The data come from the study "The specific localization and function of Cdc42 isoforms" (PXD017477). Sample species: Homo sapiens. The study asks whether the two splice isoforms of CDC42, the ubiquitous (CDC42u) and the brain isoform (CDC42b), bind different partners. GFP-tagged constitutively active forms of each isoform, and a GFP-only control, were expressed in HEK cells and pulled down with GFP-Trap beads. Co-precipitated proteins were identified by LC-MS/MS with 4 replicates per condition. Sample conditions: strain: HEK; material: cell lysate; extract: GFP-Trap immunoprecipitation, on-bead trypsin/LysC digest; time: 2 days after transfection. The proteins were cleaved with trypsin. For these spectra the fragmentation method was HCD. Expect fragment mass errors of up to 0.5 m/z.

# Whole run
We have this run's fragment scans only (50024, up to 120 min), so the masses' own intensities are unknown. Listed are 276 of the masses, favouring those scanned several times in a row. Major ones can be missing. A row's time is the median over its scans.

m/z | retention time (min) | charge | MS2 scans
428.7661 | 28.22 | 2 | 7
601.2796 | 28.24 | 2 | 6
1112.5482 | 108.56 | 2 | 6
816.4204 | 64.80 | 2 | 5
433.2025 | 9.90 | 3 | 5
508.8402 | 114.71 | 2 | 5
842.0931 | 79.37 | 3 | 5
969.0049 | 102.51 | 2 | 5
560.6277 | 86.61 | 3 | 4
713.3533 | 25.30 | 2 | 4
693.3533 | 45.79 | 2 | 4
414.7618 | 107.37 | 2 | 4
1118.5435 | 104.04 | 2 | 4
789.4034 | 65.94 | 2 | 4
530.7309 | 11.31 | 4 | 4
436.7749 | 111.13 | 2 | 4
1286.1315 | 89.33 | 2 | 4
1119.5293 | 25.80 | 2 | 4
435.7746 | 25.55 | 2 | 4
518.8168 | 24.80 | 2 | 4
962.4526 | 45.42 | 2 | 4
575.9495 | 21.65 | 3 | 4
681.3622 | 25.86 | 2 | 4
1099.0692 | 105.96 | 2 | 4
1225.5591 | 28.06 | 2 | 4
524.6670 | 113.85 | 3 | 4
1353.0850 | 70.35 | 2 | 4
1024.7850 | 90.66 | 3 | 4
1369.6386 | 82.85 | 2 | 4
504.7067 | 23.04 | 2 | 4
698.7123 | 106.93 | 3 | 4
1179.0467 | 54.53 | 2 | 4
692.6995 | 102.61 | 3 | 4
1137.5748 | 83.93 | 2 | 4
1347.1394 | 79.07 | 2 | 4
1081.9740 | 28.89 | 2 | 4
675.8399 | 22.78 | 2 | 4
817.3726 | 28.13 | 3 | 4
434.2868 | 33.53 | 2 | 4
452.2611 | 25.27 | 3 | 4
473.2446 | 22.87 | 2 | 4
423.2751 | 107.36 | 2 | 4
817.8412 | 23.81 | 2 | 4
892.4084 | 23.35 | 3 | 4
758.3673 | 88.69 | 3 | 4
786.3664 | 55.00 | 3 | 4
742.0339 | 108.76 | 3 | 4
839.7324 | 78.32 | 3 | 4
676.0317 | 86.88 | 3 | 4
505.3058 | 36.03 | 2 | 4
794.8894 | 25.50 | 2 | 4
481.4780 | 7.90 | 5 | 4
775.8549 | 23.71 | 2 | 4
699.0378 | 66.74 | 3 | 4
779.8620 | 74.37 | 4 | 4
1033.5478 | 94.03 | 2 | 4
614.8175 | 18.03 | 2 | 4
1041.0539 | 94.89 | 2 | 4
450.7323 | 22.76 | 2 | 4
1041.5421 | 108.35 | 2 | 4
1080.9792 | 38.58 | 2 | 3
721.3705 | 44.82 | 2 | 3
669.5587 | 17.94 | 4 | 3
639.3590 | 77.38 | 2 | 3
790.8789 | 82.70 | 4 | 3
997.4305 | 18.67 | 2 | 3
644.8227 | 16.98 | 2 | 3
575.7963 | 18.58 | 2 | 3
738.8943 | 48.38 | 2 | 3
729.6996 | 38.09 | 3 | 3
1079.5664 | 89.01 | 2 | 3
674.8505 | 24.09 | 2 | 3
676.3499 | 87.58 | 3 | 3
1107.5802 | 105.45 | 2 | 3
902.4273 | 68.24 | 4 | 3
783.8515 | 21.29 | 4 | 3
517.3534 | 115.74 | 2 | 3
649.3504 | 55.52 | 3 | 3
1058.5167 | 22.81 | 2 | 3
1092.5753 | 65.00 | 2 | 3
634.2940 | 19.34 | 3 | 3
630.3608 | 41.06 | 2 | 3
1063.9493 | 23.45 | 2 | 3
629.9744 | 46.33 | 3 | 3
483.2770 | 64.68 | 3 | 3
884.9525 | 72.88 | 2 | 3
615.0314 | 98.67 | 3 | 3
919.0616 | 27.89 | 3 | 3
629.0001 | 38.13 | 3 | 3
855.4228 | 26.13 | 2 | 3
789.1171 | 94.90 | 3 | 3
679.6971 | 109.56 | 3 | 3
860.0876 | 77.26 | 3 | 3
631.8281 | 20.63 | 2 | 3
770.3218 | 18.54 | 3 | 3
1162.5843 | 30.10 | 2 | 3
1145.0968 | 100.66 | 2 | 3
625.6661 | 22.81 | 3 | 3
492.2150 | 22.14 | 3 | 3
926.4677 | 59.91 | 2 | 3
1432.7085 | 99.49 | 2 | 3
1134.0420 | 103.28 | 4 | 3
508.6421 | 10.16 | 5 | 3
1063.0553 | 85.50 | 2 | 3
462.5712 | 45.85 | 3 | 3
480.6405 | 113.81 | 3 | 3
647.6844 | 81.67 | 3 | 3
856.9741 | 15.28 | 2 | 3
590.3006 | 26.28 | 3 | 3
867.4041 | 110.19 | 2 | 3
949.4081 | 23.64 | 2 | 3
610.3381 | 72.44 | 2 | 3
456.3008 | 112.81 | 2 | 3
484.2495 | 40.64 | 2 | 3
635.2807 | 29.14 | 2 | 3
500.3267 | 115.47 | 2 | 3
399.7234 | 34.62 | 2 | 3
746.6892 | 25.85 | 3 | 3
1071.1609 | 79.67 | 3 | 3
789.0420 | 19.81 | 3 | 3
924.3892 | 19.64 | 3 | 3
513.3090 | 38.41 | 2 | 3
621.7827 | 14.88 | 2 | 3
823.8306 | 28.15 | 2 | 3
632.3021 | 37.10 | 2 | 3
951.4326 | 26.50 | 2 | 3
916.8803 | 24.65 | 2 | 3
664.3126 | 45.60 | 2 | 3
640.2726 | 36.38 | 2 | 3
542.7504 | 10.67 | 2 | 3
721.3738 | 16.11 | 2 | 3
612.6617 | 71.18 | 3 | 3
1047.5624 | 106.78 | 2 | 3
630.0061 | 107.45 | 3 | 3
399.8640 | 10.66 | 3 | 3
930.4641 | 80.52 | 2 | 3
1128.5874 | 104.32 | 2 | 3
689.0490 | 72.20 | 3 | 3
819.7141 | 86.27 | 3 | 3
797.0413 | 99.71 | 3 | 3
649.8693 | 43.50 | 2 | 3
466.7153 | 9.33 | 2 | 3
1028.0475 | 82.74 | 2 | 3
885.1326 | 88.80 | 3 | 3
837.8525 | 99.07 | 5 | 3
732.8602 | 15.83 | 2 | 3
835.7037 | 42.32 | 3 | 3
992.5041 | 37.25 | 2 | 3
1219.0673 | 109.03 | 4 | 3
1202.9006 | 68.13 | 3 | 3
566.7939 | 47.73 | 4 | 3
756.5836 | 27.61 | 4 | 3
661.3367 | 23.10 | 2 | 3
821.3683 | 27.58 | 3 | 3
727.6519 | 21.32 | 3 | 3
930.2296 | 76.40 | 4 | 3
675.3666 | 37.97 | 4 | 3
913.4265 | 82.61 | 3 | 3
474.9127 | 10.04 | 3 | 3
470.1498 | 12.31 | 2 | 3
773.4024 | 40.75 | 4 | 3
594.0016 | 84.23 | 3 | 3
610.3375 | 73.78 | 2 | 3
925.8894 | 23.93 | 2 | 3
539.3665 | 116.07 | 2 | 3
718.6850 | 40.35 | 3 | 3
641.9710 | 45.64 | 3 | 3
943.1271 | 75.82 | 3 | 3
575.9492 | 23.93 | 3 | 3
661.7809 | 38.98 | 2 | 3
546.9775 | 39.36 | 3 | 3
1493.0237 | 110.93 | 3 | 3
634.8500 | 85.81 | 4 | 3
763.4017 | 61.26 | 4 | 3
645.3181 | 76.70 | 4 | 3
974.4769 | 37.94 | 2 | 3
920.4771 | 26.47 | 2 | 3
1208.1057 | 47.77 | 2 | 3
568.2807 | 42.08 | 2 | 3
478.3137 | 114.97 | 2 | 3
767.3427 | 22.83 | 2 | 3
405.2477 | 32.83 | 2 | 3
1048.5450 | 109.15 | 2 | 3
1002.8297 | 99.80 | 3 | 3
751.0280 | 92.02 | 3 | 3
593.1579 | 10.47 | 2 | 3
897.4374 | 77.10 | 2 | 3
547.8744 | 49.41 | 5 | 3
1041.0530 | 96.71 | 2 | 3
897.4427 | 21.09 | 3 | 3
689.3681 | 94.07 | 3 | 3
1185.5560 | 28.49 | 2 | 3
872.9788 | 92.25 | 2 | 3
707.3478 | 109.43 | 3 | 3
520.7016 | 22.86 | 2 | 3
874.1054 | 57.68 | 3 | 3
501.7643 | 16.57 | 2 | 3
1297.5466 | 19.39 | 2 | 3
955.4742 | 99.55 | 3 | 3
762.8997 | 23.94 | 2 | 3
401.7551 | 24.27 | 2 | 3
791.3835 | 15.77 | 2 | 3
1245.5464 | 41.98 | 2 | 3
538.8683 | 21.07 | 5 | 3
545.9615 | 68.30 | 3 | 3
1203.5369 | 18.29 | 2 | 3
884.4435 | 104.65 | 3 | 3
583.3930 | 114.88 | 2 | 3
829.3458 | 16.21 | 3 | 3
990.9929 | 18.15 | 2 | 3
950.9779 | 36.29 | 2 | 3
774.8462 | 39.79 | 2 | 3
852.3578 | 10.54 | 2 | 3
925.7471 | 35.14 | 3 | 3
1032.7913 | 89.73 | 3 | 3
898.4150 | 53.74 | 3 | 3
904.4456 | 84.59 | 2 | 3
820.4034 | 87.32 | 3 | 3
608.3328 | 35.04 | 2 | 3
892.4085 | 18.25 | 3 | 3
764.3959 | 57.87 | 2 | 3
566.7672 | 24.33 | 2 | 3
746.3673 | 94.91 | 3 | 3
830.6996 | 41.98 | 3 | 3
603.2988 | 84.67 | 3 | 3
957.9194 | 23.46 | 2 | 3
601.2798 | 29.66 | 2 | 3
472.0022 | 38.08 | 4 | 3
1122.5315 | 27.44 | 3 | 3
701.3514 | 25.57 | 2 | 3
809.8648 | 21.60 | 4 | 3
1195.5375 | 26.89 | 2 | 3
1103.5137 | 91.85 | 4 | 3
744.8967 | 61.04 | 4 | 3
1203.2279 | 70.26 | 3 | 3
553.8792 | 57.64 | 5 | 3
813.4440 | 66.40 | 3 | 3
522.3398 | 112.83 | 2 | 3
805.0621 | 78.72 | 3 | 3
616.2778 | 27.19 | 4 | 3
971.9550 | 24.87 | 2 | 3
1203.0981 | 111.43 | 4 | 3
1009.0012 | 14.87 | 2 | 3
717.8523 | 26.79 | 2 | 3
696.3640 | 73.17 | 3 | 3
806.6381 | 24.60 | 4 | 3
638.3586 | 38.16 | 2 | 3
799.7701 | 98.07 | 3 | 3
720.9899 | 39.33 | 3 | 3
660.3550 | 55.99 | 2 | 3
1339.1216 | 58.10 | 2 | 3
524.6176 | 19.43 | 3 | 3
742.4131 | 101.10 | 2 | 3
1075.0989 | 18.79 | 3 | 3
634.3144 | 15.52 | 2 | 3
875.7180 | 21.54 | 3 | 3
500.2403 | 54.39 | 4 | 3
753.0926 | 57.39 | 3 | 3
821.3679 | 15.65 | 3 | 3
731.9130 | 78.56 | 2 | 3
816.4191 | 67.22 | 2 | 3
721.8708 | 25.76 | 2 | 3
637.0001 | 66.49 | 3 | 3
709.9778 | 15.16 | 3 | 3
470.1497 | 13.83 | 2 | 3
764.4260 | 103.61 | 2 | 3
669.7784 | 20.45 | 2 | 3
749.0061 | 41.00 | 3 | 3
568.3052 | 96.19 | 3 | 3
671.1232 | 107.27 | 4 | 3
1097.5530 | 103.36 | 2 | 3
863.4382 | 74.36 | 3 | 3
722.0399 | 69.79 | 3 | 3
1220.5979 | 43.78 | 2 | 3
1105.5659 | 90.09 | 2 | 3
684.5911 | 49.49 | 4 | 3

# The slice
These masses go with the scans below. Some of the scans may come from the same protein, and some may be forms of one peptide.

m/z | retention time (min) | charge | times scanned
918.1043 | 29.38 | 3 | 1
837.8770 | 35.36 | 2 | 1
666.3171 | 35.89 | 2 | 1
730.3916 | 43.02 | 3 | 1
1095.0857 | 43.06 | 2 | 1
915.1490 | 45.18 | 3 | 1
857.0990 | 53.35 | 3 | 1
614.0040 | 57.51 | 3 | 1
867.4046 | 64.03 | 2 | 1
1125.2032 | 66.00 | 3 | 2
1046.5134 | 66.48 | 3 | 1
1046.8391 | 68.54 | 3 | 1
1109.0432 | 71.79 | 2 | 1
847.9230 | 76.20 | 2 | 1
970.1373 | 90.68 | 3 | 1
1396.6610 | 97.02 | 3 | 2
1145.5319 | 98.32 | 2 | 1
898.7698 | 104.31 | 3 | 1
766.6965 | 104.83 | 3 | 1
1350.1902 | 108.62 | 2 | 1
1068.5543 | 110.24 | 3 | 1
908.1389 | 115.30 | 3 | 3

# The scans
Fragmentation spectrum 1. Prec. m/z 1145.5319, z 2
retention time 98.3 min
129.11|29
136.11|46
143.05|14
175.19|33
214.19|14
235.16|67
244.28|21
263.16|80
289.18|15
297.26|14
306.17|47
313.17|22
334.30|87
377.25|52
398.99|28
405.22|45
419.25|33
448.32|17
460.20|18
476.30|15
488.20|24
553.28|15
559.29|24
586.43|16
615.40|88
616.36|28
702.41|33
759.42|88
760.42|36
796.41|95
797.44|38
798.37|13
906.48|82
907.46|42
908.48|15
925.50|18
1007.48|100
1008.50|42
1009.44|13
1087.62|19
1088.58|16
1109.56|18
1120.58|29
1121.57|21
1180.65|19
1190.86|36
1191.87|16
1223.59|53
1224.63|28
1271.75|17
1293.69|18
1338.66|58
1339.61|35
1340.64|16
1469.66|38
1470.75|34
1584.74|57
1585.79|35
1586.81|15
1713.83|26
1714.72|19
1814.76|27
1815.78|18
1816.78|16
Fragment assignments: [(175.19, "y1 +R"), (419.25, "y3 +LM"), (615.40, "y5 +PV"), (702.41, "y6 +S"), (759.42, "y7 +G"), (906.48, "y8 +F"), (1007.48, "y9 +T"), (1120.58, "y10 +L"), (1223.59, "y11 +C"), (1338.66, "y12 +D"), (1469.66, "y13 +M"), (1584.74, "y14 +D"), (1713.83, "y15 +E"), (1814.76, "y16 +T"), (263.16, "b2 +VY"), (334.30, "b3 +A"), (405.22, "b4 +A"), (476.30, "b5 +A"), (289.18, "y2-NH3"), (559.29, "b6-H2O"), (235.16, "a2"), (377.25, "a4"), (448.32, "a5"), (306.17, "y2 or a3"), (136.11, "imm(Y)"), (616.36, "y5 iso1"), (760.42, "y7 iso1"), (907.46, "y8 iso1"), (1008.50, "y9 iso1"), (1121.57, "y10 iso1"), (1224.63, "y11 iso1"), (1339.61, "y12 iso1"), (1470.75, "y13 iso1"), (1585.79, "y14 iso1"), (1714.72, "y15 iso1"), (1815.78, "y16 iso1")]
Shortlist: {"VYAAATEDMDCLTFGSPVLMR": "90%"}
Protein: Flap endonuclease 1 (FEN1, P39748)

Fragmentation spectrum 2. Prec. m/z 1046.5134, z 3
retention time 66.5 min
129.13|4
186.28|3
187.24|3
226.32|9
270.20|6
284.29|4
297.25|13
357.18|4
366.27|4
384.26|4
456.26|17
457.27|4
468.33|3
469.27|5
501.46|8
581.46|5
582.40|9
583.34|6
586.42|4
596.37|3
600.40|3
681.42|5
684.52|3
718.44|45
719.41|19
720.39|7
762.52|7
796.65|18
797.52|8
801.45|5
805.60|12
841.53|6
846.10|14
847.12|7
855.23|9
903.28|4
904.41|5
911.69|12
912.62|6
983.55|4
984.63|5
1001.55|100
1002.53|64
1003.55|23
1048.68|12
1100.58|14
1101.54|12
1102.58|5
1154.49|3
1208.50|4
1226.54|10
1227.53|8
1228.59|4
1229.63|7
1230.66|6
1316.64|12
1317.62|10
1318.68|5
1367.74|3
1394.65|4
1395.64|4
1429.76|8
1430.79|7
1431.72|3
Fragment assignments: [(718.44, "y7"), (1001.55, "y10 +PSV"), (501.46, "y10++"), (1100.58, "y11 +V"), (1229.63, "y12 +E"), (1316.64, "y13 +S"), (1429.76, "y14 +L"), (456.26, "b5"), (681.42, "b7 +PK"), (1226.54, "b13"), (1394.65, "b15 +PA"), (805.60, "b17++ +QS"), (855.23, "b18++ +V"), (911.69, "b19++ +L"), (129.13, "y1-H2O"), (983.55, "y10-H2O"), (1208.50, "b13-H2O"), (796.65, "b17-H2O++"), (846.10, "b18-H2O++"), (457.27, "b5 iso1"), (719.41, "y7 iso1"), (1002.53, "y10 iso1"), (1101.54, "y11 iso1"), (1227.53, "b13 iso1"), (1230.66, "y12 iso1"), (1317.62, "y13 iso1"), (1395.64, "b15 iso1"), (1430.79, "y14 iso1")]
Shortlist: {"VSGPDPKPGSNCSPAQSVLSEVPSVPTNGMAK": "90%"}
Protein: Ubiquitin-like modifier-activating enzyme 1 (UBA1, P22314)

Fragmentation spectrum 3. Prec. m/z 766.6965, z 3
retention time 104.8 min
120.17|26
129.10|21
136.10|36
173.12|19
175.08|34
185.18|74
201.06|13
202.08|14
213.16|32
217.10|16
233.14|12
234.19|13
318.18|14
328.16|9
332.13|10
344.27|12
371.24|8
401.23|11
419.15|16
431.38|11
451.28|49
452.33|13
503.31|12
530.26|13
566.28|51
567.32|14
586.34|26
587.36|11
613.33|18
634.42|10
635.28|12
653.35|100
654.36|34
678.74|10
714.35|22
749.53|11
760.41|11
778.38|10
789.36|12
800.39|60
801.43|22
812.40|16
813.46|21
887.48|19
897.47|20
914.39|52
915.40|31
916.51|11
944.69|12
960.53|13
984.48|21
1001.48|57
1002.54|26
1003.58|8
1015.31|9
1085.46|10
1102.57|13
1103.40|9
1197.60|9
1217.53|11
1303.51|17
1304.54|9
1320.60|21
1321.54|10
Fragment assignments: [(175.08, "y1 +R"), (451.28, "y3 +YI"), (566.28, "y4 +D"), (653.35, "y5 +S"), (800.39, "y6 +F"), (914.39, "y7 +N"), (1001.48, "y8 +S"), (1102.57, "y9 +T"), (1217.53, "y10 +D"), (1320.60, "y11 +C"), (1015.31, "y17++"), (213.16, "b2 +VL"), (530.26, "b5 +GPY"), (778.38, "b7 +TF"), (635.28, "y5-H2O"), (984.48, "y8-NH3"), (1085.46, "y9-NH3"), (1303.51, "y11-NH3"), (613.33, "b6-H2O"), (760.41, "b7-H2O"), (960.53, "b9-H2O"), (185.18, "a2"), (120.17, "imm(F)"), (136.10, "imm(Y)"), (452.33, "y3 iso1"), (567.32, "y4 iso1"), (654.36, "y5 iso1"), (801.43, "y6 iso1"), (915.40, "y7 iso1"), (1002.54, "y8 iso1"), (1103.40, "y9 iso1"), (1304.54, "y11-NH3 iso1"), (1321.54, "y11 iso1")]
Shortlist: {"VLGPYTFSICDTSNFSDYIR": "90%"}
Protein: Ubiquitin-like modifier-activating enzyme 1 (UBA1, P22314)

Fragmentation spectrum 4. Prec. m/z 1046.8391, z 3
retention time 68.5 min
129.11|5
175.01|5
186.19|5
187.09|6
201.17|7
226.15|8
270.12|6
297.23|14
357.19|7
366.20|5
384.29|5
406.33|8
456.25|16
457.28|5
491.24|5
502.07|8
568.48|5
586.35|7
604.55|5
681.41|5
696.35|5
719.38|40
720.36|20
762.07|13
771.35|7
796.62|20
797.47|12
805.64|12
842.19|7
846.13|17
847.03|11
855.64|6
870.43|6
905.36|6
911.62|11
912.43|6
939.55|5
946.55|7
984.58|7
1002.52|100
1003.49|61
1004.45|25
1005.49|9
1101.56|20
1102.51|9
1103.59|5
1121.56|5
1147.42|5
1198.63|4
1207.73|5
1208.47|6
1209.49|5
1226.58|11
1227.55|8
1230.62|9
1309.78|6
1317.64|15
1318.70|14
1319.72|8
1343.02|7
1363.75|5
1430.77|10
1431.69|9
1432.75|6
Relative to scan 2, this peptide measures about 0.98 Da heavier. Recurring here: that scan's b5, b7, b13, b17++ and b19++.
Fragment assignments: [(406.33, "y4"), (719.38, "y7 +PTN[+0.9840]"), (1002.52, "y10 +PSV"), (502.07, "y10++"), (1101.56, "y11 +V"), (1230.62, "y12 +E"), (1317.64, "y13 +S"), (1430.77, "y14 +L"), (187.09, "b2 +VS"), (456.25, "b5 +GPD"), (681.41, "b7 +PK"), (1226.58, "b13"), (762.07, "b16++ +PAQ"), (805.64, "b17++ +S"), (911.62, "b19++ +VL"), (1309.78, "b27++"), (129.11, "y1-H2O"), (201.17, "y2-NH3"), (984.58, "y10-H2O"), (226.15, "b3-H2O"), (1121.56, "b12-H2O"), (1208.47, "b13-H2O"), (796.62, "b17-H2O++"), (846.13, "b18-H2O++"), (457.28, "b5 iso1"), (720.36, "y7 iso1"), (1003.49, "y10 iso1"), (1102.51, "y11 iso1"), (1227.55, "b13 iso1"), (1318.70, "y13 iso1"), (1431.69, "y14 iso1")]
Shortlist: {"VSGPDPKPGSNCSPAQSVLSEVPSVPTN[+0.9840]GMAK": "85%"}
Protein: Ubiquitin-like modifier-activating enzyme 1 (UBA1, P22314)

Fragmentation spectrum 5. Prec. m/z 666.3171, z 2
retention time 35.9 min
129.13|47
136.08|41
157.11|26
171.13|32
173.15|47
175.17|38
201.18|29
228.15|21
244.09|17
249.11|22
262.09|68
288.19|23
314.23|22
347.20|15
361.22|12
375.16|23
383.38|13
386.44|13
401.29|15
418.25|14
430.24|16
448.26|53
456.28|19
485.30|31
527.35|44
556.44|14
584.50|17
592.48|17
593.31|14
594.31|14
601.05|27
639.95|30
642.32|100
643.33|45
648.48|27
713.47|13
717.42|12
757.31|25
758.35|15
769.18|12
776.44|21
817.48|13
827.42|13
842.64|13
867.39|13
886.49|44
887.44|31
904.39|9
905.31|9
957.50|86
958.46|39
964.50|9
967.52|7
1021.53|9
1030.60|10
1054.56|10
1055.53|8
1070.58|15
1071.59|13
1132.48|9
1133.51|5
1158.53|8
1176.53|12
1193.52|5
Fragment assignments: [(175.17, "y1 +R"), (288.19, "y2 +L"), (642.32, "y5 +PQE"), (757.31, "y6 +D"), (886.49, "y7 +E"), (957.50, "y8 +A"), (1070.58, "y9 +L"), (262.09, "b3 +SCA"), (375.16, "b4 +L"), (157.11, "y1-H2O"), (244.09, "b3-H2O"), (347.20, "a4"), (418.25, "a5"), (643.33, "y5 iso1"), (758.35, "y6 iso1"), (887.44, "y7 iso1"), (958.46, "y8 iso1"), (1071.59, "y9 iso1")]
Shortlist: {"SCALAEDPQELR": "90%"}
Protein: Cell division cycle and apoptosis regulator protein 1 (CCAR1, Q8IX12)

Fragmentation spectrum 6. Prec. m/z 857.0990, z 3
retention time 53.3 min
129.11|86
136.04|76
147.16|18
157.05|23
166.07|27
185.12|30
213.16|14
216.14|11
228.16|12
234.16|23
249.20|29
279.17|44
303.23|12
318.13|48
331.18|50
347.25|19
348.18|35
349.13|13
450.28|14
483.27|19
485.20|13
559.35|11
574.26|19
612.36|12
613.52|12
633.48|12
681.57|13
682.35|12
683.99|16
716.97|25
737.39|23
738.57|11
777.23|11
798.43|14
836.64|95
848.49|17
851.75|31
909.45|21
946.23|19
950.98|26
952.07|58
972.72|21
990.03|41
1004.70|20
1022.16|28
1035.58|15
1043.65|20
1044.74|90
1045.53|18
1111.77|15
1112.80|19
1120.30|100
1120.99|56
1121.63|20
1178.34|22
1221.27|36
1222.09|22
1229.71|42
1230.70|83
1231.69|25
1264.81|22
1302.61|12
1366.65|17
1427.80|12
Fragment assignments: [(147.16, "y1 +K"), (234.16, "y2 +S"), (347.25, "y3 +L"), (450.28, "y4 +C"), (1121.63, "y10"), (972.72, "y17++"), (1022.16, "y18++ +V"), (1120.30, "y20++ +PV"), (1221.27, "y22++ +SD"), (216.14, "b2 +KS"), (331.18, "b3 +D"), (166.07, "b3++"), (681.57, "b12++"), (129.11, "y1-H2O"), (303.23, "a3"), (848.49, "a8"), (136.04, "imm(Y)")]
Shortlist: {"KSDPVVSYRETVSEESNVLCLSK": "90%"}
Protein: Elongation factor 2 (EEF2, P13639)

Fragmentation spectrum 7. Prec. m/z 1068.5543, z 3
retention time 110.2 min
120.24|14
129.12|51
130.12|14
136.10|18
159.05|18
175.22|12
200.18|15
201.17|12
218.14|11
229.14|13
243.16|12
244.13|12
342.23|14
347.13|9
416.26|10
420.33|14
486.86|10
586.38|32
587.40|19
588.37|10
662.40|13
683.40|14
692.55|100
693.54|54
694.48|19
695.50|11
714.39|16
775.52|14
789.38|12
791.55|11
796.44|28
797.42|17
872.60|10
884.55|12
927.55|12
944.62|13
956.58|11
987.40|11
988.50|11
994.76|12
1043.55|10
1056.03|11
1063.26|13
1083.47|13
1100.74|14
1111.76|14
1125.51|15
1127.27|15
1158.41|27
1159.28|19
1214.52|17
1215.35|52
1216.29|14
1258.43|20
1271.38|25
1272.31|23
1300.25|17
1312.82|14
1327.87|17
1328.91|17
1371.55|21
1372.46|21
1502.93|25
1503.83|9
Fragment assignments: [(218.14, "y2 +AK"), (347.13, "y3 +E"), (1158.41, "y21++"), (1214.52, "y22++ +L"), (1271.38, "y23++ +I"), (1327.87, "y24++ +L"), (200.18, "b2 +AK"), (662.40, "b6"), (775.52, "b7 +I"), (1502.93, "b14"), (1111.76, "b20++"), (129.12, "y1-H2O"), (692.55, "b13-H2O++"), (1100.74, "y20++ or b10-H2O"), (1371.55, "y25++ or y12"), (120.24, "imm(F)"), (136.10, "imm(Y)"), (1503.83, "b14 iso1")]
Shortlist: {"AKDFSLILDDVAITELSFSREYTAAVEAK as its M+1 isotope": "75%"}
Protein: Prohibitin-2 (PHB2, Q99623), if the peptide is right

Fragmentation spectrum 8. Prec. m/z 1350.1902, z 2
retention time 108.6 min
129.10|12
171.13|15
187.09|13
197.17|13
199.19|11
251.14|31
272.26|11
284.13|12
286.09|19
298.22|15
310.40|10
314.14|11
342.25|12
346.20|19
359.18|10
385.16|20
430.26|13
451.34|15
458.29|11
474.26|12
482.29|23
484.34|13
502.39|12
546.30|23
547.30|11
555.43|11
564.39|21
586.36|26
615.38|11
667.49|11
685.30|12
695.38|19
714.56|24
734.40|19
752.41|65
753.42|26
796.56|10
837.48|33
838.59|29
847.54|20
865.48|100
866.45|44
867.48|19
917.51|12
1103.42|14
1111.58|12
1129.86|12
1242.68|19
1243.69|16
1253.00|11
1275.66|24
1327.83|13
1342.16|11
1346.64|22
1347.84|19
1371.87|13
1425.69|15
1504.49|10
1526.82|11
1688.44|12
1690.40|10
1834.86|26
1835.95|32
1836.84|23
Fragment assignments: [(359.18, "y3 +LVK"), (430.26, "y4 +A"), (1275.66, "y13"), (1346.64, "y14 +A"), (1834.86, "y18"), (251.14, "b2 +HL"), (451.34, "b4 +LS"), (564.39, "b5 +L"), (695.38, "b6 +M"), (752.41, "b7 +G"), (865.48, "b8 +I"), (129.10, "y1-H2O"), (342.25, "y3-NH3"), (484.34, "y5-NH3"), (586.36, "y6-H2O"), (346.20, "b3-H2O"), (546.30, "b5-H2O"), (734.40, "b7-H2O"), (847.54, "b8-H2O"), (837.48, "a8"), (547.30, "b5-H2O iso1"), (753.42, "b7 iso1"), (866.45, "b8 iso1"), (1835.95, "y18 iso1")]
Shortlist: {"HLLSLMGIPYLDAPSEAEASCAALVK": "90%"}
Protein: Flap endonuclease 1 (FEN1, P39748)

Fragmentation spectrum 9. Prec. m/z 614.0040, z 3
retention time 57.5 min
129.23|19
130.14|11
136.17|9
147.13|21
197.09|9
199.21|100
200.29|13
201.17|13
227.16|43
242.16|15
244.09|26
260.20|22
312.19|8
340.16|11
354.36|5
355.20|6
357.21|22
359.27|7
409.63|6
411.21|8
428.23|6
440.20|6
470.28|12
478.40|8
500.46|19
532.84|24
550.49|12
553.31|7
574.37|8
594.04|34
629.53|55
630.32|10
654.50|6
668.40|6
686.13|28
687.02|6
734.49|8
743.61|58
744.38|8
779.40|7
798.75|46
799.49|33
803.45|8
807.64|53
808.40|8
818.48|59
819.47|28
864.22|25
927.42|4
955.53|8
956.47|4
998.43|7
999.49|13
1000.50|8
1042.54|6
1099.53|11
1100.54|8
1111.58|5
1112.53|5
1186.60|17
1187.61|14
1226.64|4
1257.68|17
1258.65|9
Fragment assignments: [(147.13, "y1 +K"), (260.20, "y2 +L"), (359.27, "y3 +V"), (244.09, "y4++ +Q"), (574.37, "y5 +S"), (818.48, "y7 +PF"), (955.53, "y8 +H"), (478.40, "y8++"), (1042.54, "y9 +S"), (1099.53, "y10 +G"), (550.49, "y10++"), (1186.60, "y11 +S"), (594.04, "y11++"), (1257.68, "y12 +A"), (629.53, "y12++"), (686.13, "y13++ +I"), (743.61, "y14++ +D"), (807.64, "y15++ +Q"), (864.22, "y16++ +L"), (227.16, "b2 +IL"), (355.20, "b3 +Q"), (470.28, "b4 +D"), (654.50, "b6 +IA"), (242.16, "y2-H2O"), (734.49, "y14-H2O++"), (668.40, "b13-H2O++"), (199.21, "a2"), (819.47, "y7 iso1"), (956.47, "y8 iso1"), (1100.54, "y10 iso1"), (1187.61, "y11 iso1"), (1258.65, "y12 iso1")]
Shortlist: {"ILQDIASGSHPFSQVLK": "99%"}
Protein: NADH-ubiquinone oxidoreductase 75 kDa subunit, mitochondrial (NDUFS1, P28331)

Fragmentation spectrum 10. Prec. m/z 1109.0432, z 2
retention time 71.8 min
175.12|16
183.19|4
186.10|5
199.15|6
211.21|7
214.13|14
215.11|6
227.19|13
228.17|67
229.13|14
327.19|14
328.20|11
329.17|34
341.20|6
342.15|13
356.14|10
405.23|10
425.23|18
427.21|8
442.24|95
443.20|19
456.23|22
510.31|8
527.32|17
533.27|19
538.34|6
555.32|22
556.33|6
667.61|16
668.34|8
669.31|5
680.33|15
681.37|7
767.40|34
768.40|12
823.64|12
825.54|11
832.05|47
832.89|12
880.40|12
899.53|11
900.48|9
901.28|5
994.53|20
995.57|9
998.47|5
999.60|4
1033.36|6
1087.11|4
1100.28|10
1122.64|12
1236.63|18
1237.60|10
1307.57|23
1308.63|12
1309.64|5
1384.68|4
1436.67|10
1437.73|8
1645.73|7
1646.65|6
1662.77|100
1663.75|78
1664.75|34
Fragment assignments: [(175.12, "y1 +R"), (405.23, "y3 +TE"), (533.27, "y5 +GA"), (680.33, "y6 +F"), (767.40, "y7 +S"), (880.40, "y8 +L"), (994.53, "y9 +N"), (1122.64, "y10 +Q"), (1236.63, "y11 +N"), (1307.57, "y12 +A"), (1436.67, "y13 +E"), (1662.77, "y15 +PE"), (832.05, "y15++"), (228.17, "b2 +IN"), (327.19, "b3 +V"), (442.24, "b4 +D"), (555.32, "b5 +I"), (1645.73, "y15-NH3"), (211.21, "b2-NH3"), (425.23, "b4-NH3"), (538.34, "b5-NH3"), (527.32, "a5"), (1100.28, "parent-H2O++"), (443.20, "b4 iso1"), (556.33, "b5 iso1"), (681.37, "y6 iso1"), (768.40, "y7 iso1"), (995.57, "y9 iso1"), (1237.60, "y11 iso1"), (1308.63, "y12 iso1"), (1437.73, "y13 iso1"), (1646.65, "y15-NH3 iso1"), (1663.75, "y15 iso1")]
Shortlist: {"INVDIPEEANQNLSFGATER": "99%"}
Protein: Leucine-rich repeat-containing protein 40 (LRRC40, Q9H9A6)

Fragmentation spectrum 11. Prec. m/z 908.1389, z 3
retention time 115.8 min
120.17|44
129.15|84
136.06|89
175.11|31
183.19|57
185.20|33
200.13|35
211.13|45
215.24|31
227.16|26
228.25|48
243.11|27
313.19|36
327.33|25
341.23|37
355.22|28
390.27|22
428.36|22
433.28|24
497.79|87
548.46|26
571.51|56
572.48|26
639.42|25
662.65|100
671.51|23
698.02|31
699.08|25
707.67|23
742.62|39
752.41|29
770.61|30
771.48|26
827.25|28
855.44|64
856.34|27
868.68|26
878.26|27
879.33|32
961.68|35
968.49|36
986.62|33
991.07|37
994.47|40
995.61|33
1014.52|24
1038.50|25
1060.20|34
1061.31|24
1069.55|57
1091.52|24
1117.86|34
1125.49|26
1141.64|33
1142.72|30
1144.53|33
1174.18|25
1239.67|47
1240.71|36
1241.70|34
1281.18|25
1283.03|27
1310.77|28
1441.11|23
Fragment assignments: [(1014.52, "y9"), (827.25, "y15++"), (968.49, "y18++ +ANP"), (1283.03, "y25++"), (200.13, "b4++"), (1069.55, "b11"), (1239.67, "b13 +AV"), (1117.86, "b22++"), (243.11, "y2-NH3"), (313.19, "y3-H2O"), (428.36, "a5"), (129.15, "a1 or y1-H2O"), (1240.71, "b13 iso1")]
Shortlist: {"RGNAGDCLANPAVPWGQGVEIERALK as its M+1 isotope": "40%", "DDMPLVRLEVADEWVRPEQAVVR": "10%"}
Protein: Glutamate receptor 2 (GRIA2, P42262), if the peptide is right

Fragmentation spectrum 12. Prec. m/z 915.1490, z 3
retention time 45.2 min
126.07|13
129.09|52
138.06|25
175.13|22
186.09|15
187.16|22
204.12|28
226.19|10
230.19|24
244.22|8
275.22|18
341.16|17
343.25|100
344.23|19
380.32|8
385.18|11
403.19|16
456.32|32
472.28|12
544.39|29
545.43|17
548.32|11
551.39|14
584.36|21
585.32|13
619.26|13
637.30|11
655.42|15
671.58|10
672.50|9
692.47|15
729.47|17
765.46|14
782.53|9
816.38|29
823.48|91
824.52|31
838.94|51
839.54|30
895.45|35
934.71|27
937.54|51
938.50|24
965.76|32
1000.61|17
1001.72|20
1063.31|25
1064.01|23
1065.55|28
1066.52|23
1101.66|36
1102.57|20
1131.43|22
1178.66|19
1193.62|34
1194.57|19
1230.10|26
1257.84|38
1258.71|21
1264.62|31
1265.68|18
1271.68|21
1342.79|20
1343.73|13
Fragment assignments: [(275.22, "y2 +KK"), (544.39, "y5 +PGD"), (729.47, "y7 +GK"), (816.38, "y8 +S"), (1000.61, "y10 +AI"), (1101.66, "y11 +T"), (551.39, "y11++"), (1271.68, "y13 +GI"), (1342.79, "y14 +A"), (965.76, "y21++"), (1257.84, "y26++"), (838.94, "y26+++"), (230.19, "b2 +TK"), (129.09, "y1-H2O"), (655.42, "y6-NH3"), (692.47, "b14-H2O++"), (1102.57, "y11 iso1"), (1343.73, "y14 iso1")]
Shortlist: {"TKPQDMISAGGESVAGITAISGKPGDKK": "90%"}
Protein: Calpastatin (CAST, P20810)

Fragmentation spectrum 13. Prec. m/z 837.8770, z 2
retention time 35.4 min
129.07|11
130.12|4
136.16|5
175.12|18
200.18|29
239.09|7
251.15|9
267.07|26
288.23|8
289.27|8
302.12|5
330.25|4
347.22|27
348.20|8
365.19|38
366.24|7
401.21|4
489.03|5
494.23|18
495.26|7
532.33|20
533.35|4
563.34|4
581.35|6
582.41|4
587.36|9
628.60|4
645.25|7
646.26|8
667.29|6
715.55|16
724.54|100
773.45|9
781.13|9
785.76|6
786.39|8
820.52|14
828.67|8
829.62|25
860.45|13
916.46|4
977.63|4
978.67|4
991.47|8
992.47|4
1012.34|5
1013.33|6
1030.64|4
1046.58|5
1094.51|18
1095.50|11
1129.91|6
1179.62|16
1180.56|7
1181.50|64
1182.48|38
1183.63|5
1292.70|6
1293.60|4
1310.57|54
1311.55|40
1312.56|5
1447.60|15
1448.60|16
Fragment assignments: [(175.12, "y1 +R"), (289.27, "y2 +N"), (532.33, "y4 +GW"), (645.25, "y5 +I"), (773.45, "y6 +Q"), (860.45, "y7 +S"), (991.47, "y8 +M"), (1094.51, "y9 +C"), (1181.50, "y10 +S"), (1310.57, "y11 +E"), (1447.60, "y12 +H"), (724.54, "y12++"), (781.13, "y13++ +I"), (365.19, "b3 +NIH"), (494.23, "b4 +E"), (581.35, "b5 +S"), (1292.70, "y11-H2O"), (715.55, "y12-H2O++"), (347.22, "b3-H2O"), (563.34, "b5-H2O"), (667.29, "b6-NH3"), (1012.34, "b9-H2O"), (1013.33, "b9-NH3"), (200.18, "a2"), (828.67, "parent-H2O++"), (366.24, "b3 iso1"), (495.26, "b4 iso1"), (533.35, "y4 iso1"), (992.47, "y8 iso1"), (1095.50, "y9 iso1"), (1182.48, "y10 iso1"), (1311.55, "y11 iso1"), (1448.60, "y12 iso1")]
Shortlist: {"NIHESCMSQIGWNR": "90%"}
Protein: Glucose-6-phosphate 1-dehydrogenase (G6PD, P11413)

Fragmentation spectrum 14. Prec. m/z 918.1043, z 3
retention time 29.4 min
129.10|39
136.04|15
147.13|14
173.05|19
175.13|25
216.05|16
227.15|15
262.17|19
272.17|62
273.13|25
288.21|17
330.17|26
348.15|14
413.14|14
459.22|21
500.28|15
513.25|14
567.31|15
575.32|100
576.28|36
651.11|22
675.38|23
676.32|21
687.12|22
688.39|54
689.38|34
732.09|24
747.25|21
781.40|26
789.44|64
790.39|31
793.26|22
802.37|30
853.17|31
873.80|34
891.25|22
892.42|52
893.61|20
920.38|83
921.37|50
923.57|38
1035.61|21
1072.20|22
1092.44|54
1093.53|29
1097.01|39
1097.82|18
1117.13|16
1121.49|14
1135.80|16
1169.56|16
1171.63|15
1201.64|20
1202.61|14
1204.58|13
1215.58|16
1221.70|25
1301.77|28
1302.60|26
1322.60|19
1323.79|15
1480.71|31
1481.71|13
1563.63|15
Fragment assignments: [(175.13, "y1 +R"), (262.17, "y2 +S"), (575.32, "y5 +PSE"), (288.21, "y5++"), (688.39, "y6 +L"), (789.44, "y7 +T"), (920.38, "y8 +M"), (1092.44, "y10 +TA"), (1221.70, "y11 +E"), (1322.60, "y12 +T"), (1480.71, "y14 +SA"), (216.05, "b2 +SK"), (1204.58, "y11-NH3"), (732.09, "y14-H2O++"), (576.28, "y5 iso1"), (790.39, "y7 iso1"), (921.37, "y8 iso1"), (1093.53, "y10 iso1"), (1323.79, "y12 iso1"), (1481.71, "y14 iso1")]
Shortlist: {"SKIKDDGPSQSESATETAMTLPSESR": "90%"}
Protein: Leucine-rich repeat-containing protein 40 (LRRC40, Q9H9A6)

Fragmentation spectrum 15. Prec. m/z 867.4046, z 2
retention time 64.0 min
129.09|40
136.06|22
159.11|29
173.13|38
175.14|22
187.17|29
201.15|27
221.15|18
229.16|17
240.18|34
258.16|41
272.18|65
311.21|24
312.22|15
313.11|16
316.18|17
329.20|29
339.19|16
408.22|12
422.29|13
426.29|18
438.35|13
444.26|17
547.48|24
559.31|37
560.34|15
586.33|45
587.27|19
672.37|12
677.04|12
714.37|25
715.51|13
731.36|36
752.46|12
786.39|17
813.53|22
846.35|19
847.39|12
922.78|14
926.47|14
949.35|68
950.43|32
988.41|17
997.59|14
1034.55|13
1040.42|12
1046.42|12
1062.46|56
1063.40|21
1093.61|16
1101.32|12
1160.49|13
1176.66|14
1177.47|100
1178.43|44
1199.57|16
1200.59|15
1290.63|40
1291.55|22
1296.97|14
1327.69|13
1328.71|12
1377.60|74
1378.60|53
Fragment assignments: [(175.14, "y1 +R"), (272.18, "y2 +P"), (559.31, "y5 +TGE"), (731.36, "y7 +GD"), (846.35, "y8 +D"), (949.35, "y9 +C"), (1062.46, "y10 +L"), (1177.47, "y11 +D"), (1290.63, "y12 +L"), (1377.60, "y13 +S"), (258.16, "b3 +LGS"), (444.26, "b5 +VS"), (672.37, "b7 +LD"), (714.37, "y7-NH3"), (1160.49, "y11-NH3"), (240.18, "b3-H2O"), (339.19, "b4-H2O"), (426.29, "b5-H2O"), (329.20, "a4"), (560.34, "y5 iso1"), (715.51, "y7-NH3 iso1"), (847.39, "y8 iso1"), (950.43, "y9 iso1"), (1063.40, "y10 iso1"), (1178.43, "y11 iso1"), (1291.55, "y12 iso1"), (1378.60, "y13 iso1")]
Shortlist: {"LGSVSLDLCDGDTGEPR": "90%"}
Protein: eEF1A lysine and N-terminal methyltransferase (METTL13, Q8N6R0)

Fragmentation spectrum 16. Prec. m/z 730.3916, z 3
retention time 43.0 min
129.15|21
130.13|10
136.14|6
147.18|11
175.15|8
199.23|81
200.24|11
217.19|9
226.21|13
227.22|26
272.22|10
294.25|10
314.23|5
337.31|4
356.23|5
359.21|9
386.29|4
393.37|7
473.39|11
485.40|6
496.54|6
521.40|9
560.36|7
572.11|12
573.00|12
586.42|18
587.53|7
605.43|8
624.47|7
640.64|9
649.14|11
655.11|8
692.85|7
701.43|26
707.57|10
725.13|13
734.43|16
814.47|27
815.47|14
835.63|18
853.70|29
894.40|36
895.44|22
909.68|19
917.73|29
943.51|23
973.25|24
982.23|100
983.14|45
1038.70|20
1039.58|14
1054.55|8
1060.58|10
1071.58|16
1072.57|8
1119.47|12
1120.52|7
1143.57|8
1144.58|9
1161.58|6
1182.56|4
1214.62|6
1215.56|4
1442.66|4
Fragment assignments: [(147.18, "y1 +K"), (294.25, "y2 +F"), (393.37, "y3 +V"), (521.40, "y4 +K"), (1144.58, "y9"), (707.57, "y11++ +LR"), (853.70, "y13++ +YE"), (917.73, "y14++ +Q"), (982.23, "y15++ +E"), (655.11, "y15+++"), (1038.70, "y16++ +I"), (692.85, "y16+++"), (227.22, "b2 +LI"), (356.23, "b3 +E"), (129.15, "y1-H2O"), (199.23, "a2"), (136.14, "imm(Y)")]
Shortlist: {"LIEQYELREEHIDKVFK": "99%"}
Protein: Alpha-taxilin (TXLNA, P40222)

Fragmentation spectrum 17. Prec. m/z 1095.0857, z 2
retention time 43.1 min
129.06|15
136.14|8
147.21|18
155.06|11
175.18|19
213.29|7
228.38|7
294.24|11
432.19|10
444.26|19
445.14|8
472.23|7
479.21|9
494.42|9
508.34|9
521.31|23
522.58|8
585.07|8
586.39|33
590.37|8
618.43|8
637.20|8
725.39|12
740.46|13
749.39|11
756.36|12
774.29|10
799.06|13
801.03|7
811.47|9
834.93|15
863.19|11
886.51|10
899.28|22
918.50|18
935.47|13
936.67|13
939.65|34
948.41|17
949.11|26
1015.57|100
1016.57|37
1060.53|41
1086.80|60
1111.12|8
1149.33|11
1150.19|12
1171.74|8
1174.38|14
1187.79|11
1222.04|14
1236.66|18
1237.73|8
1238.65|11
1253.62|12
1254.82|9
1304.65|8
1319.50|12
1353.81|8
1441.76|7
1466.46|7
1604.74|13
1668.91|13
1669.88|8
Same neutral mass as scan 16, at another charge and at about the same time. Recurring here: that scan's y1, y2 and y4.
Fragment assignments: [(147.21, "y1 +K"), (294.24, "y2 +F"), (521.31, "y4 +KV"), (749.39, "y6 +ID"), (886.51, "y7 +H"), (1015.57, "y8 +E"), (508.34, "y8++"), (1174.38, "b9"), (1668.91, "b13"), (834.93, "b13++"), (129.06, "y1-H2O"), (618.43, "y5-H2O"), (939.65, "b15-H2O++"), (136.14, "imm(Y)"), (1016.57, "y8 iso1"), (1669.88, "b13 iso1")]
Shortlist: {"LIEQYELREEHIDKVFK": "90%"}
Protein: Alpha-taxilin (TXLNA, P40222)

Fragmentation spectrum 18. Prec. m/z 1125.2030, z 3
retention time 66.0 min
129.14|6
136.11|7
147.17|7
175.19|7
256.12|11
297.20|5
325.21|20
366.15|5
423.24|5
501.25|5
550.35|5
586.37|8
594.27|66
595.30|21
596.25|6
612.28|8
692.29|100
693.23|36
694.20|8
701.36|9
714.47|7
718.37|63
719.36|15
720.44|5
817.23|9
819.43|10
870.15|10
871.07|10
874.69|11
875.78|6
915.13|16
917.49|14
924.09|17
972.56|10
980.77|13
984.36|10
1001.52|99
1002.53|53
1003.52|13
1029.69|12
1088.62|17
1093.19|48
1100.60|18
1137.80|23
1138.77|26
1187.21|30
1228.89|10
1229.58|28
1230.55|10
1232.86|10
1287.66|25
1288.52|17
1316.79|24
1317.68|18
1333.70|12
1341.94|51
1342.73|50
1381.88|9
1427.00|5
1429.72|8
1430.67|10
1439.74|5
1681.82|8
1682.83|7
Compared with scan 2, this peptide measures about 236.07 Da heavier. The peaks in common include that scan's y7, y10, y10++, y11, y13 and y14. Shifted by that mass, divided by the ion's charge: that scan's b5 to 692.29 (b6 here), b7 to 917.49 (b8 here), b19++ to 1029.69 (b20++ here).
Fragment assignments: [(147.17, "y1 +K"), (175.19, "y3++ +MA"), (718.37, "y7"), (1001.52, "y10 +PSV"), (501.25, "y10++"), (1100.60, "y11 +V"), (1316.79, "y13 +SE"), (1429.72, "y14 +L"), (1228.89, "y25++"), (1341.94, "y27++ +PK"), (256.12, "b2 +RV"), (423.24, "b3 +S[+79.9663]"), (692.29, "b6 +GPD"), (917.49, "b8 +PK"), (1029.69, "b20++"), (1137.80, "b22++ +SE"), (1187.21, "b23++ +V"), (701.36, "y7-NH3"), (325.21, "b3-H3PO4"), (594.27, "b6-H3PO4"), (819.43, "b8-H3PO4"), (871.07, "b17-H2O++"), (874.69, "b18-H3PO4++"), (924.09, "b19-H3PO4++"), (980.77, "b20-H3PO4++"), (1088.62, "b22-H3PO4++"), (595.30, "b6-H3PO4 iso1"), (693.23, "b6 iso1"), (719.36, "y7 iso1"), (1002.53, "y10 iso1"), (1317.68, "y13 iso1")]
Shortlist: {"RVS[+79.9663]GPDPKPGSNCSPAQSVLSEVPSVPTNGMAK": "85%"}
Protein: Ubiquitin-like modifier-activating enzyme 1 (UBA1, P22314)

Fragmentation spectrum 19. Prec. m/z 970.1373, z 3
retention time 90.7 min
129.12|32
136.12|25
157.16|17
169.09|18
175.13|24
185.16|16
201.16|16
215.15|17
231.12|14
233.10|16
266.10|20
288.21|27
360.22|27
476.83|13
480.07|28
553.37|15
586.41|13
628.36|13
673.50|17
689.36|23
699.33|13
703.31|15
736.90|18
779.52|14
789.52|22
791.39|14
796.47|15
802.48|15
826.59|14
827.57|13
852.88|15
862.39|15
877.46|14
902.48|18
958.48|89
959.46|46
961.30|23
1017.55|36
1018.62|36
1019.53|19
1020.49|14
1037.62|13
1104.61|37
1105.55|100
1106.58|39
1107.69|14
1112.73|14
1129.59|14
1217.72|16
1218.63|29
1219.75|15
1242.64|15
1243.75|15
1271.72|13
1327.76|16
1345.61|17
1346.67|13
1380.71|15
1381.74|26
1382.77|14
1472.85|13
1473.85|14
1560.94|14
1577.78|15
Fragment assignments: [(175.13, "y1 +R"), (288.21, "y2 +L"), (689.36, "y7"), (958.48, "y10 +PTA"), (1105.55, "y11 +F"), (553.37, "y11++"), (1129.59, "b10"), (1242.64, "b11 +L"), (1345.61, "b12 +C"), (673.50, "b12++"), (852.88, "b15++ +TEE"), (902.48, "b16++ +V"), (157.16, "y1-H2O"), (779.52, "b14-H2O++"), (201.16, "a2"), (959.46, "y10 iso1"), (1106.58, "y11 iso1"), (1346.67, "b12 iso1")]
Shortlist: {"DLLNRVDSDTLCTEEVFPTAGAGTDLR": "90%"}
Protein: NADH-ubiquinone oxidoreductase 75 kDa subunit, mitochondrial (NDUFS1, P28331)

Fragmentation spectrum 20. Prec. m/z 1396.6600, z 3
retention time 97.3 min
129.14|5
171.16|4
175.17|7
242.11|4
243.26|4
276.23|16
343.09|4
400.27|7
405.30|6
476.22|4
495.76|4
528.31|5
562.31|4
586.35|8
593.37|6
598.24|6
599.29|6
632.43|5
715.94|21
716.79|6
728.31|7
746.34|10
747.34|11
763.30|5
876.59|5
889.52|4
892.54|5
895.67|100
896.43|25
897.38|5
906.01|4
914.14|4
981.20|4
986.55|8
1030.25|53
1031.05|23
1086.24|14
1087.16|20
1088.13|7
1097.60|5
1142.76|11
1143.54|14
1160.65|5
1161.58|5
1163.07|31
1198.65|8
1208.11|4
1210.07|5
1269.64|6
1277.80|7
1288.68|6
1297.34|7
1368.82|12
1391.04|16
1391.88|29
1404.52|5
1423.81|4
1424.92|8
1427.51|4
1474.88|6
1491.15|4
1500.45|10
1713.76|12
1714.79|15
Fragment assignments: [(175.17, "y1 +R"), (276.23, "y2 +T"), (405.30, "y3 +E"), (476.22, "y4 +A"), (889.52, "y8"), (986.55, "y9 +P"), (715.94, "y13++"), (895.67, "y16++ +PFD"), (1030.25, "y19++ +PGD"), (1143.54, "y21++ +IL"), (1368.82, "y24++ +HWQ"), (1713.76, "y30++"), (763.30, "b8"), (343.09, "b4-NH3"), (400.27, "b5-NH3"), (528.31, "b6-NH3"), (598.24, "b7-H2O"), (746.34, "b8-NH3"), (1142.76, "y10 or b21++"), (1391.04, "parent-H2O+++")]
Shortlist: {"SNTGGQAFPQCVFDHWQILPGDPFDNSSRPSQVVAETR": "90%"}
Protein: Elongation factor 2 (EEF2, P13639)

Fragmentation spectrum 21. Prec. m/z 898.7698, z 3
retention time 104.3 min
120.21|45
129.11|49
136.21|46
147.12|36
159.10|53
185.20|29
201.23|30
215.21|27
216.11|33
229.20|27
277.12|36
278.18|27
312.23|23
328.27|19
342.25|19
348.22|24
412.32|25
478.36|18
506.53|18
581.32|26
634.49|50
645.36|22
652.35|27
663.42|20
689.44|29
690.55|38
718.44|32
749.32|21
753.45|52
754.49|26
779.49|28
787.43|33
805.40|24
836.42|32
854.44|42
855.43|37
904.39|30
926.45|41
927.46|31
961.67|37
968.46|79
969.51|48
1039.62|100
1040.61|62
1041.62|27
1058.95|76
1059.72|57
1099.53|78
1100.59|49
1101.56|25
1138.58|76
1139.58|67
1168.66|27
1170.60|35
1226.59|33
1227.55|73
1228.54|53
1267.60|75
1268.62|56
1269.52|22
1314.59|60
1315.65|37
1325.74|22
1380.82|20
Fragment assignments: [(147.12, "y1 +K"), (278.18, "y2 +M"), (478.36, "y4 +SL"), (581.32, "y5 +C"), (652.35, "y6 +A"), (753.45, "y7 +T"), (854.44, "y8 +T"), (968.46, "y9 +N"), (1099.53, "y10 +M"), (1170.60, "y11 +A"), (1227.55, "y12 +G"), (1314.59, "y13 +S"), (277.12, "b2 +FE"), (348.22, "b3 +A"), (926.45, "b9"), (1039.62, "b10 +L"), (1138.58, "b11 +V"), (1267.60, "b12 +E"), (634.49, "b12++"), (1380.82, "b13 +L"), (129.11, "y1-H2O"), (120.21, "imm(F)"), (754.49, "y7 iso1"), (969.51, "y9 iso1"), (1040.61, "b10 iso1"), (1100.59, "y10 iso1"), (1139.58, "b11 iso1"), (1228.54, "y12 iso1"), (1268.62, "b12 iso1"), (1315.65, "y13 iso1")]
Shortlist: {"FEALAAHDALVELSGAMNTTACSLMK": "90%"}
Protein: Fumarate hydratase, mitochondrial (FH, P07954)

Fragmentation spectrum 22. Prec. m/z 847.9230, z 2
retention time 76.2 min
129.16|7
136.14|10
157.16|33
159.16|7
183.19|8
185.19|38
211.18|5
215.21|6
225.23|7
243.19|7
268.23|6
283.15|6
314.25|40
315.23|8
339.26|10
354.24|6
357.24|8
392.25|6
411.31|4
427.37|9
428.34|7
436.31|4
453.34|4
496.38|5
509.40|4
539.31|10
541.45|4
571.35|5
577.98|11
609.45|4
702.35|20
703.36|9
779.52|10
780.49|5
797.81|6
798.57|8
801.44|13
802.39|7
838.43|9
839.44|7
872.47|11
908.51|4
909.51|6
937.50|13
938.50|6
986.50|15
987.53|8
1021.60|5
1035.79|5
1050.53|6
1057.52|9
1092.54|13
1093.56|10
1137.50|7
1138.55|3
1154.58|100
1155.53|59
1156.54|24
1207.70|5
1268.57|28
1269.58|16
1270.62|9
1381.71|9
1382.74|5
Fragment assignments: [(392.25, "y3 +CNR"), (539.31, "y4 +F"), (702.35, "y5 +Y"), (801.44, "y6 +V"), (872.47, "y7 +A"), (986.50, "y8 +N"), (1057.52, "y9 +A"), (1154.58, "y10 +P"), (577.98, "y10++"), (1268.57, "y11 +N"), (1381.71, "y12 +L"), (185.19, "b2 +AI"), (314.25, "b3 +E"), (427.37, "b4 +L"), (541.45, "b5 +N"), (1137.50, "y10-NH3"), (157.16, "a2"), (136.14, "imm(Y)"), (703.36, "y5 iso1"), (802.39, "y6 iso1"), (987.53, "y8 iso1"), (1155.53, "y10 iso1"), (1269.58, "y11 iso1"), (1382.74, "y12 iso1")]
Shortlist: {"AIELNPANAVYFCNR": "90%"}
Protein: Small glutamine-rich tetratricopeptide repeat-containing protein alpha (SGTA, O43765)

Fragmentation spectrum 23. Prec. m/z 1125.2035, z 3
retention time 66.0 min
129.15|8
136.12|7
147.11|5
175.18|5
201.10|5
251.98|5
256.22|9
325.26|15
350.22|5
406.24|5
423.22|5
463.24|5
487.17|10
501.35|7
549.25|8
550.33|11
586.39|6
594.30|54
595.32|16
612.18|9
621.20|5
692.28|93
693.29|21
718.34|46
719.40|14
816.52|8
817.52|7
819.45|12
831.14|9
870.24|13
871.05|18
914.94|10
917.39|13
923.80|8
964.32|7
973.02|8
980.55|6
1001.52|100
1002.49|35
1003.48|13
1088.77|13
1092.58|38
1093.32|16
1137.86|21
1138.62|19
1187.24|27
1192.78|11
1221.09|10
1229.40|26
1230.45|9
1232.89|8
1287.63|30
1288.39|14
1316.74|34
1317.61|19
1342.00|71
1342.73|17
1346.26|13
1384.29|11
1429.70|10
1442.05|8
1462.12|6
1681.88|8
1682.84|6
Same precursor as scan 18 and at about the same time. Recurring here: scan 18's y1, y3++, y7, y10, y10++, y13, y14 and y27++.
Fragment assignments: [(147.11, "y1 +K"), (175.18, "y3++ +MA"), (406.24, "y4 +G"), (621.20, "y6 +TN"), (718.34, "y7 +P"), (1001.52, "y10 +PSV"), (501.35, "y10++"), (1316.74, "y13 +SEV"), (1429.70, "y14 +L"), (1229.40, "y25++"), (1342.00, "y27++ +PK"), (256.22, "b2 +RV"), (423.22, "b3 +S[+79.9663]"), (692.28, "b6 +GPD"), (917.39, "b8 +PK"), (973.02, "b19++"), (1187.24, "b23++"), (201.10, "y2-NH3"), (325.26, "b3-H3PO4"), (463.24, "b4-NH3"), (594.30, "b6-H3PO4"), (819.45, "b8-H3PO4"), (487.17, "b10-H3PO4++"), (831.14, "b17-H3PO4++"), (871.05, "b17-H2O++"), (980.55, "b20-H3PO4++"), (1088.77, "b22-H3PO4++"), (549.25, "a5"), (923.80, "b18++ or b19-H3PO4++"), (1137.86, "b22++ or b23-H3PO4++"), (1092.58, "parent-H3PO4+++"), (595.32, "b6-H3PO4 iso1"), (693.29, "b6 iso1"), (719.40, "y7 iso1"), (1002.49, "y10 iso1"), (1317.61, "y13 iso1")]
Shortlist: {"RVS[+79.9663]GPDPKPGSNCSPAQSVLSEVPSVPTNGMAK": "90%"}
Protein: Ubiquitin-like modifier-activating enzyme 1 (UBA1, P22314)

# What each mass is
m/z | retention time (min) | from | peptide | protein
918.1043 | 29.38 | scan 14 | SKIKDDGPSQSESATETAMTLPSESR | LRRC40
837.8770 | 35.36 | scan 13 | NIHESCMSQIGWNR | G6PD
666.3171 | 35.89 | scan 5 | SCALAEDPQELR | CCAR1
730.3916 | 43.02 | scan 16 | LIEQYELREEHIDKVFK | TXLNA
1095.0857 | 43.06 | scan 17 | LIEQYELREEHIDKVFK | TXLNA
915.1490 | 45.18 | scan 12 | TKPQDMISAGGESVAGITAISGKPGDKK | CAST
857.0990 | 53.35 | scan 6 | KSDPVVSYRETVSEESNVLCLSK | EEF2
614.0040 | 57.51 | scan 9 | ILQDIASGSHPFSQVLK | NDUFS1
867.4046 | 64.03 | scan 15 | LGSVSLDLCDGDTGEPR | METTL13
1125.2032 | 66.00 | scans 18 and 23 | RVS[+79.9663]GPDPKPGSNCSPAQSVLSEVPSVPTNGMAK | UBA1
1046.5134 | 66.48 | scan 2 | VSGPDPKPGSNCSPAQSVLSEVPSVPTNGMAK | UBA1
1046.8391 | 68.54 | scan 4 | VSGPDPKPGSNCSPAQSVLSEVPSVPTN[+0.9840]GMAK | UBA1
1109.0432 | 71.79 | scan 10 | INVDIPEEANQNLSFGATER | LRRC40
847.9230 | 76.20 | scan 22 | AIELNPANAVYFCNR | SGTA
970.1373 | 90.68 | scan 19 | DLLNRVDSDTLCTEEVFPTAGAGTDLR | NDUFS1
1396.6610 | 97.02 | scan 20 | SNTGGQAFPQCVFDHWQILPGDPFDNSSRPSQVVAETR | EEF2
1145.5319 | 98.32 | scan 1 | VYAAATEDMDCLTFGSPVLMR | FEN1
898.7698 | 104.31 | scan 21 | FEALAAHDALVELSGAMNTTACSLMK | FH
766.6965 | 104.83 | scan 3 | VLGPYTFSICDTSNFSDYIR | UBA1
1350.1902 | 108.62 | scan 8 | HLLSLMGIPYLDAPSEAEASCAALVK | FEN1
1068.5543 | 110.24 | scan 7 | AKDFSLILDDVAITELSFSREYTAAVEAK as its M+1 isotope (uncertain) | PHB2, if the peptide is right
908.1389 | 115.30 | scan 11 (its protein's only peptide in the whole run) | RGNAGDCLANPAVPWGQGVEIERALK as its M+1 isotope (only a guess) | GRIA2, if the peptide is right (rests on one peptide)

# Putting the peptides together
- Scans 1 and 8: 2 peptides of Flap endonuclease 1 (FEN1, P39748). These scans cover residues 143-168 and 172-192 of its 380 residues.
- Scans 2, 3, 4, 18 and 23: 3 peptides of Ubiquitin-like modifier-activating enzyme 1 (UBA1, P22314). These scans cover residues 11-43 and 269-288 of its 1058 residues.
- Scans 6 and 20: 2 peptides of Elongation factor 2 (EEF2, P13639). These scans cover residues 572-594 and 802-839 of its 858 residues.
- Scans 9 and 19: 2 peptides of NADH-ubiquinone oxidoreductase 75 kDa subunit, mitochondrial (NDUFS1, P28331). These scans cover residues 356-382 and 451-467 of its 727 residues.
- Scans 10 and 14: 2 peptides of Leucine-rich repeat-containing protein 40 (LRRC40, Q9H9A6). These scans cover residues 58-77 and 367-392 of its 602 residues.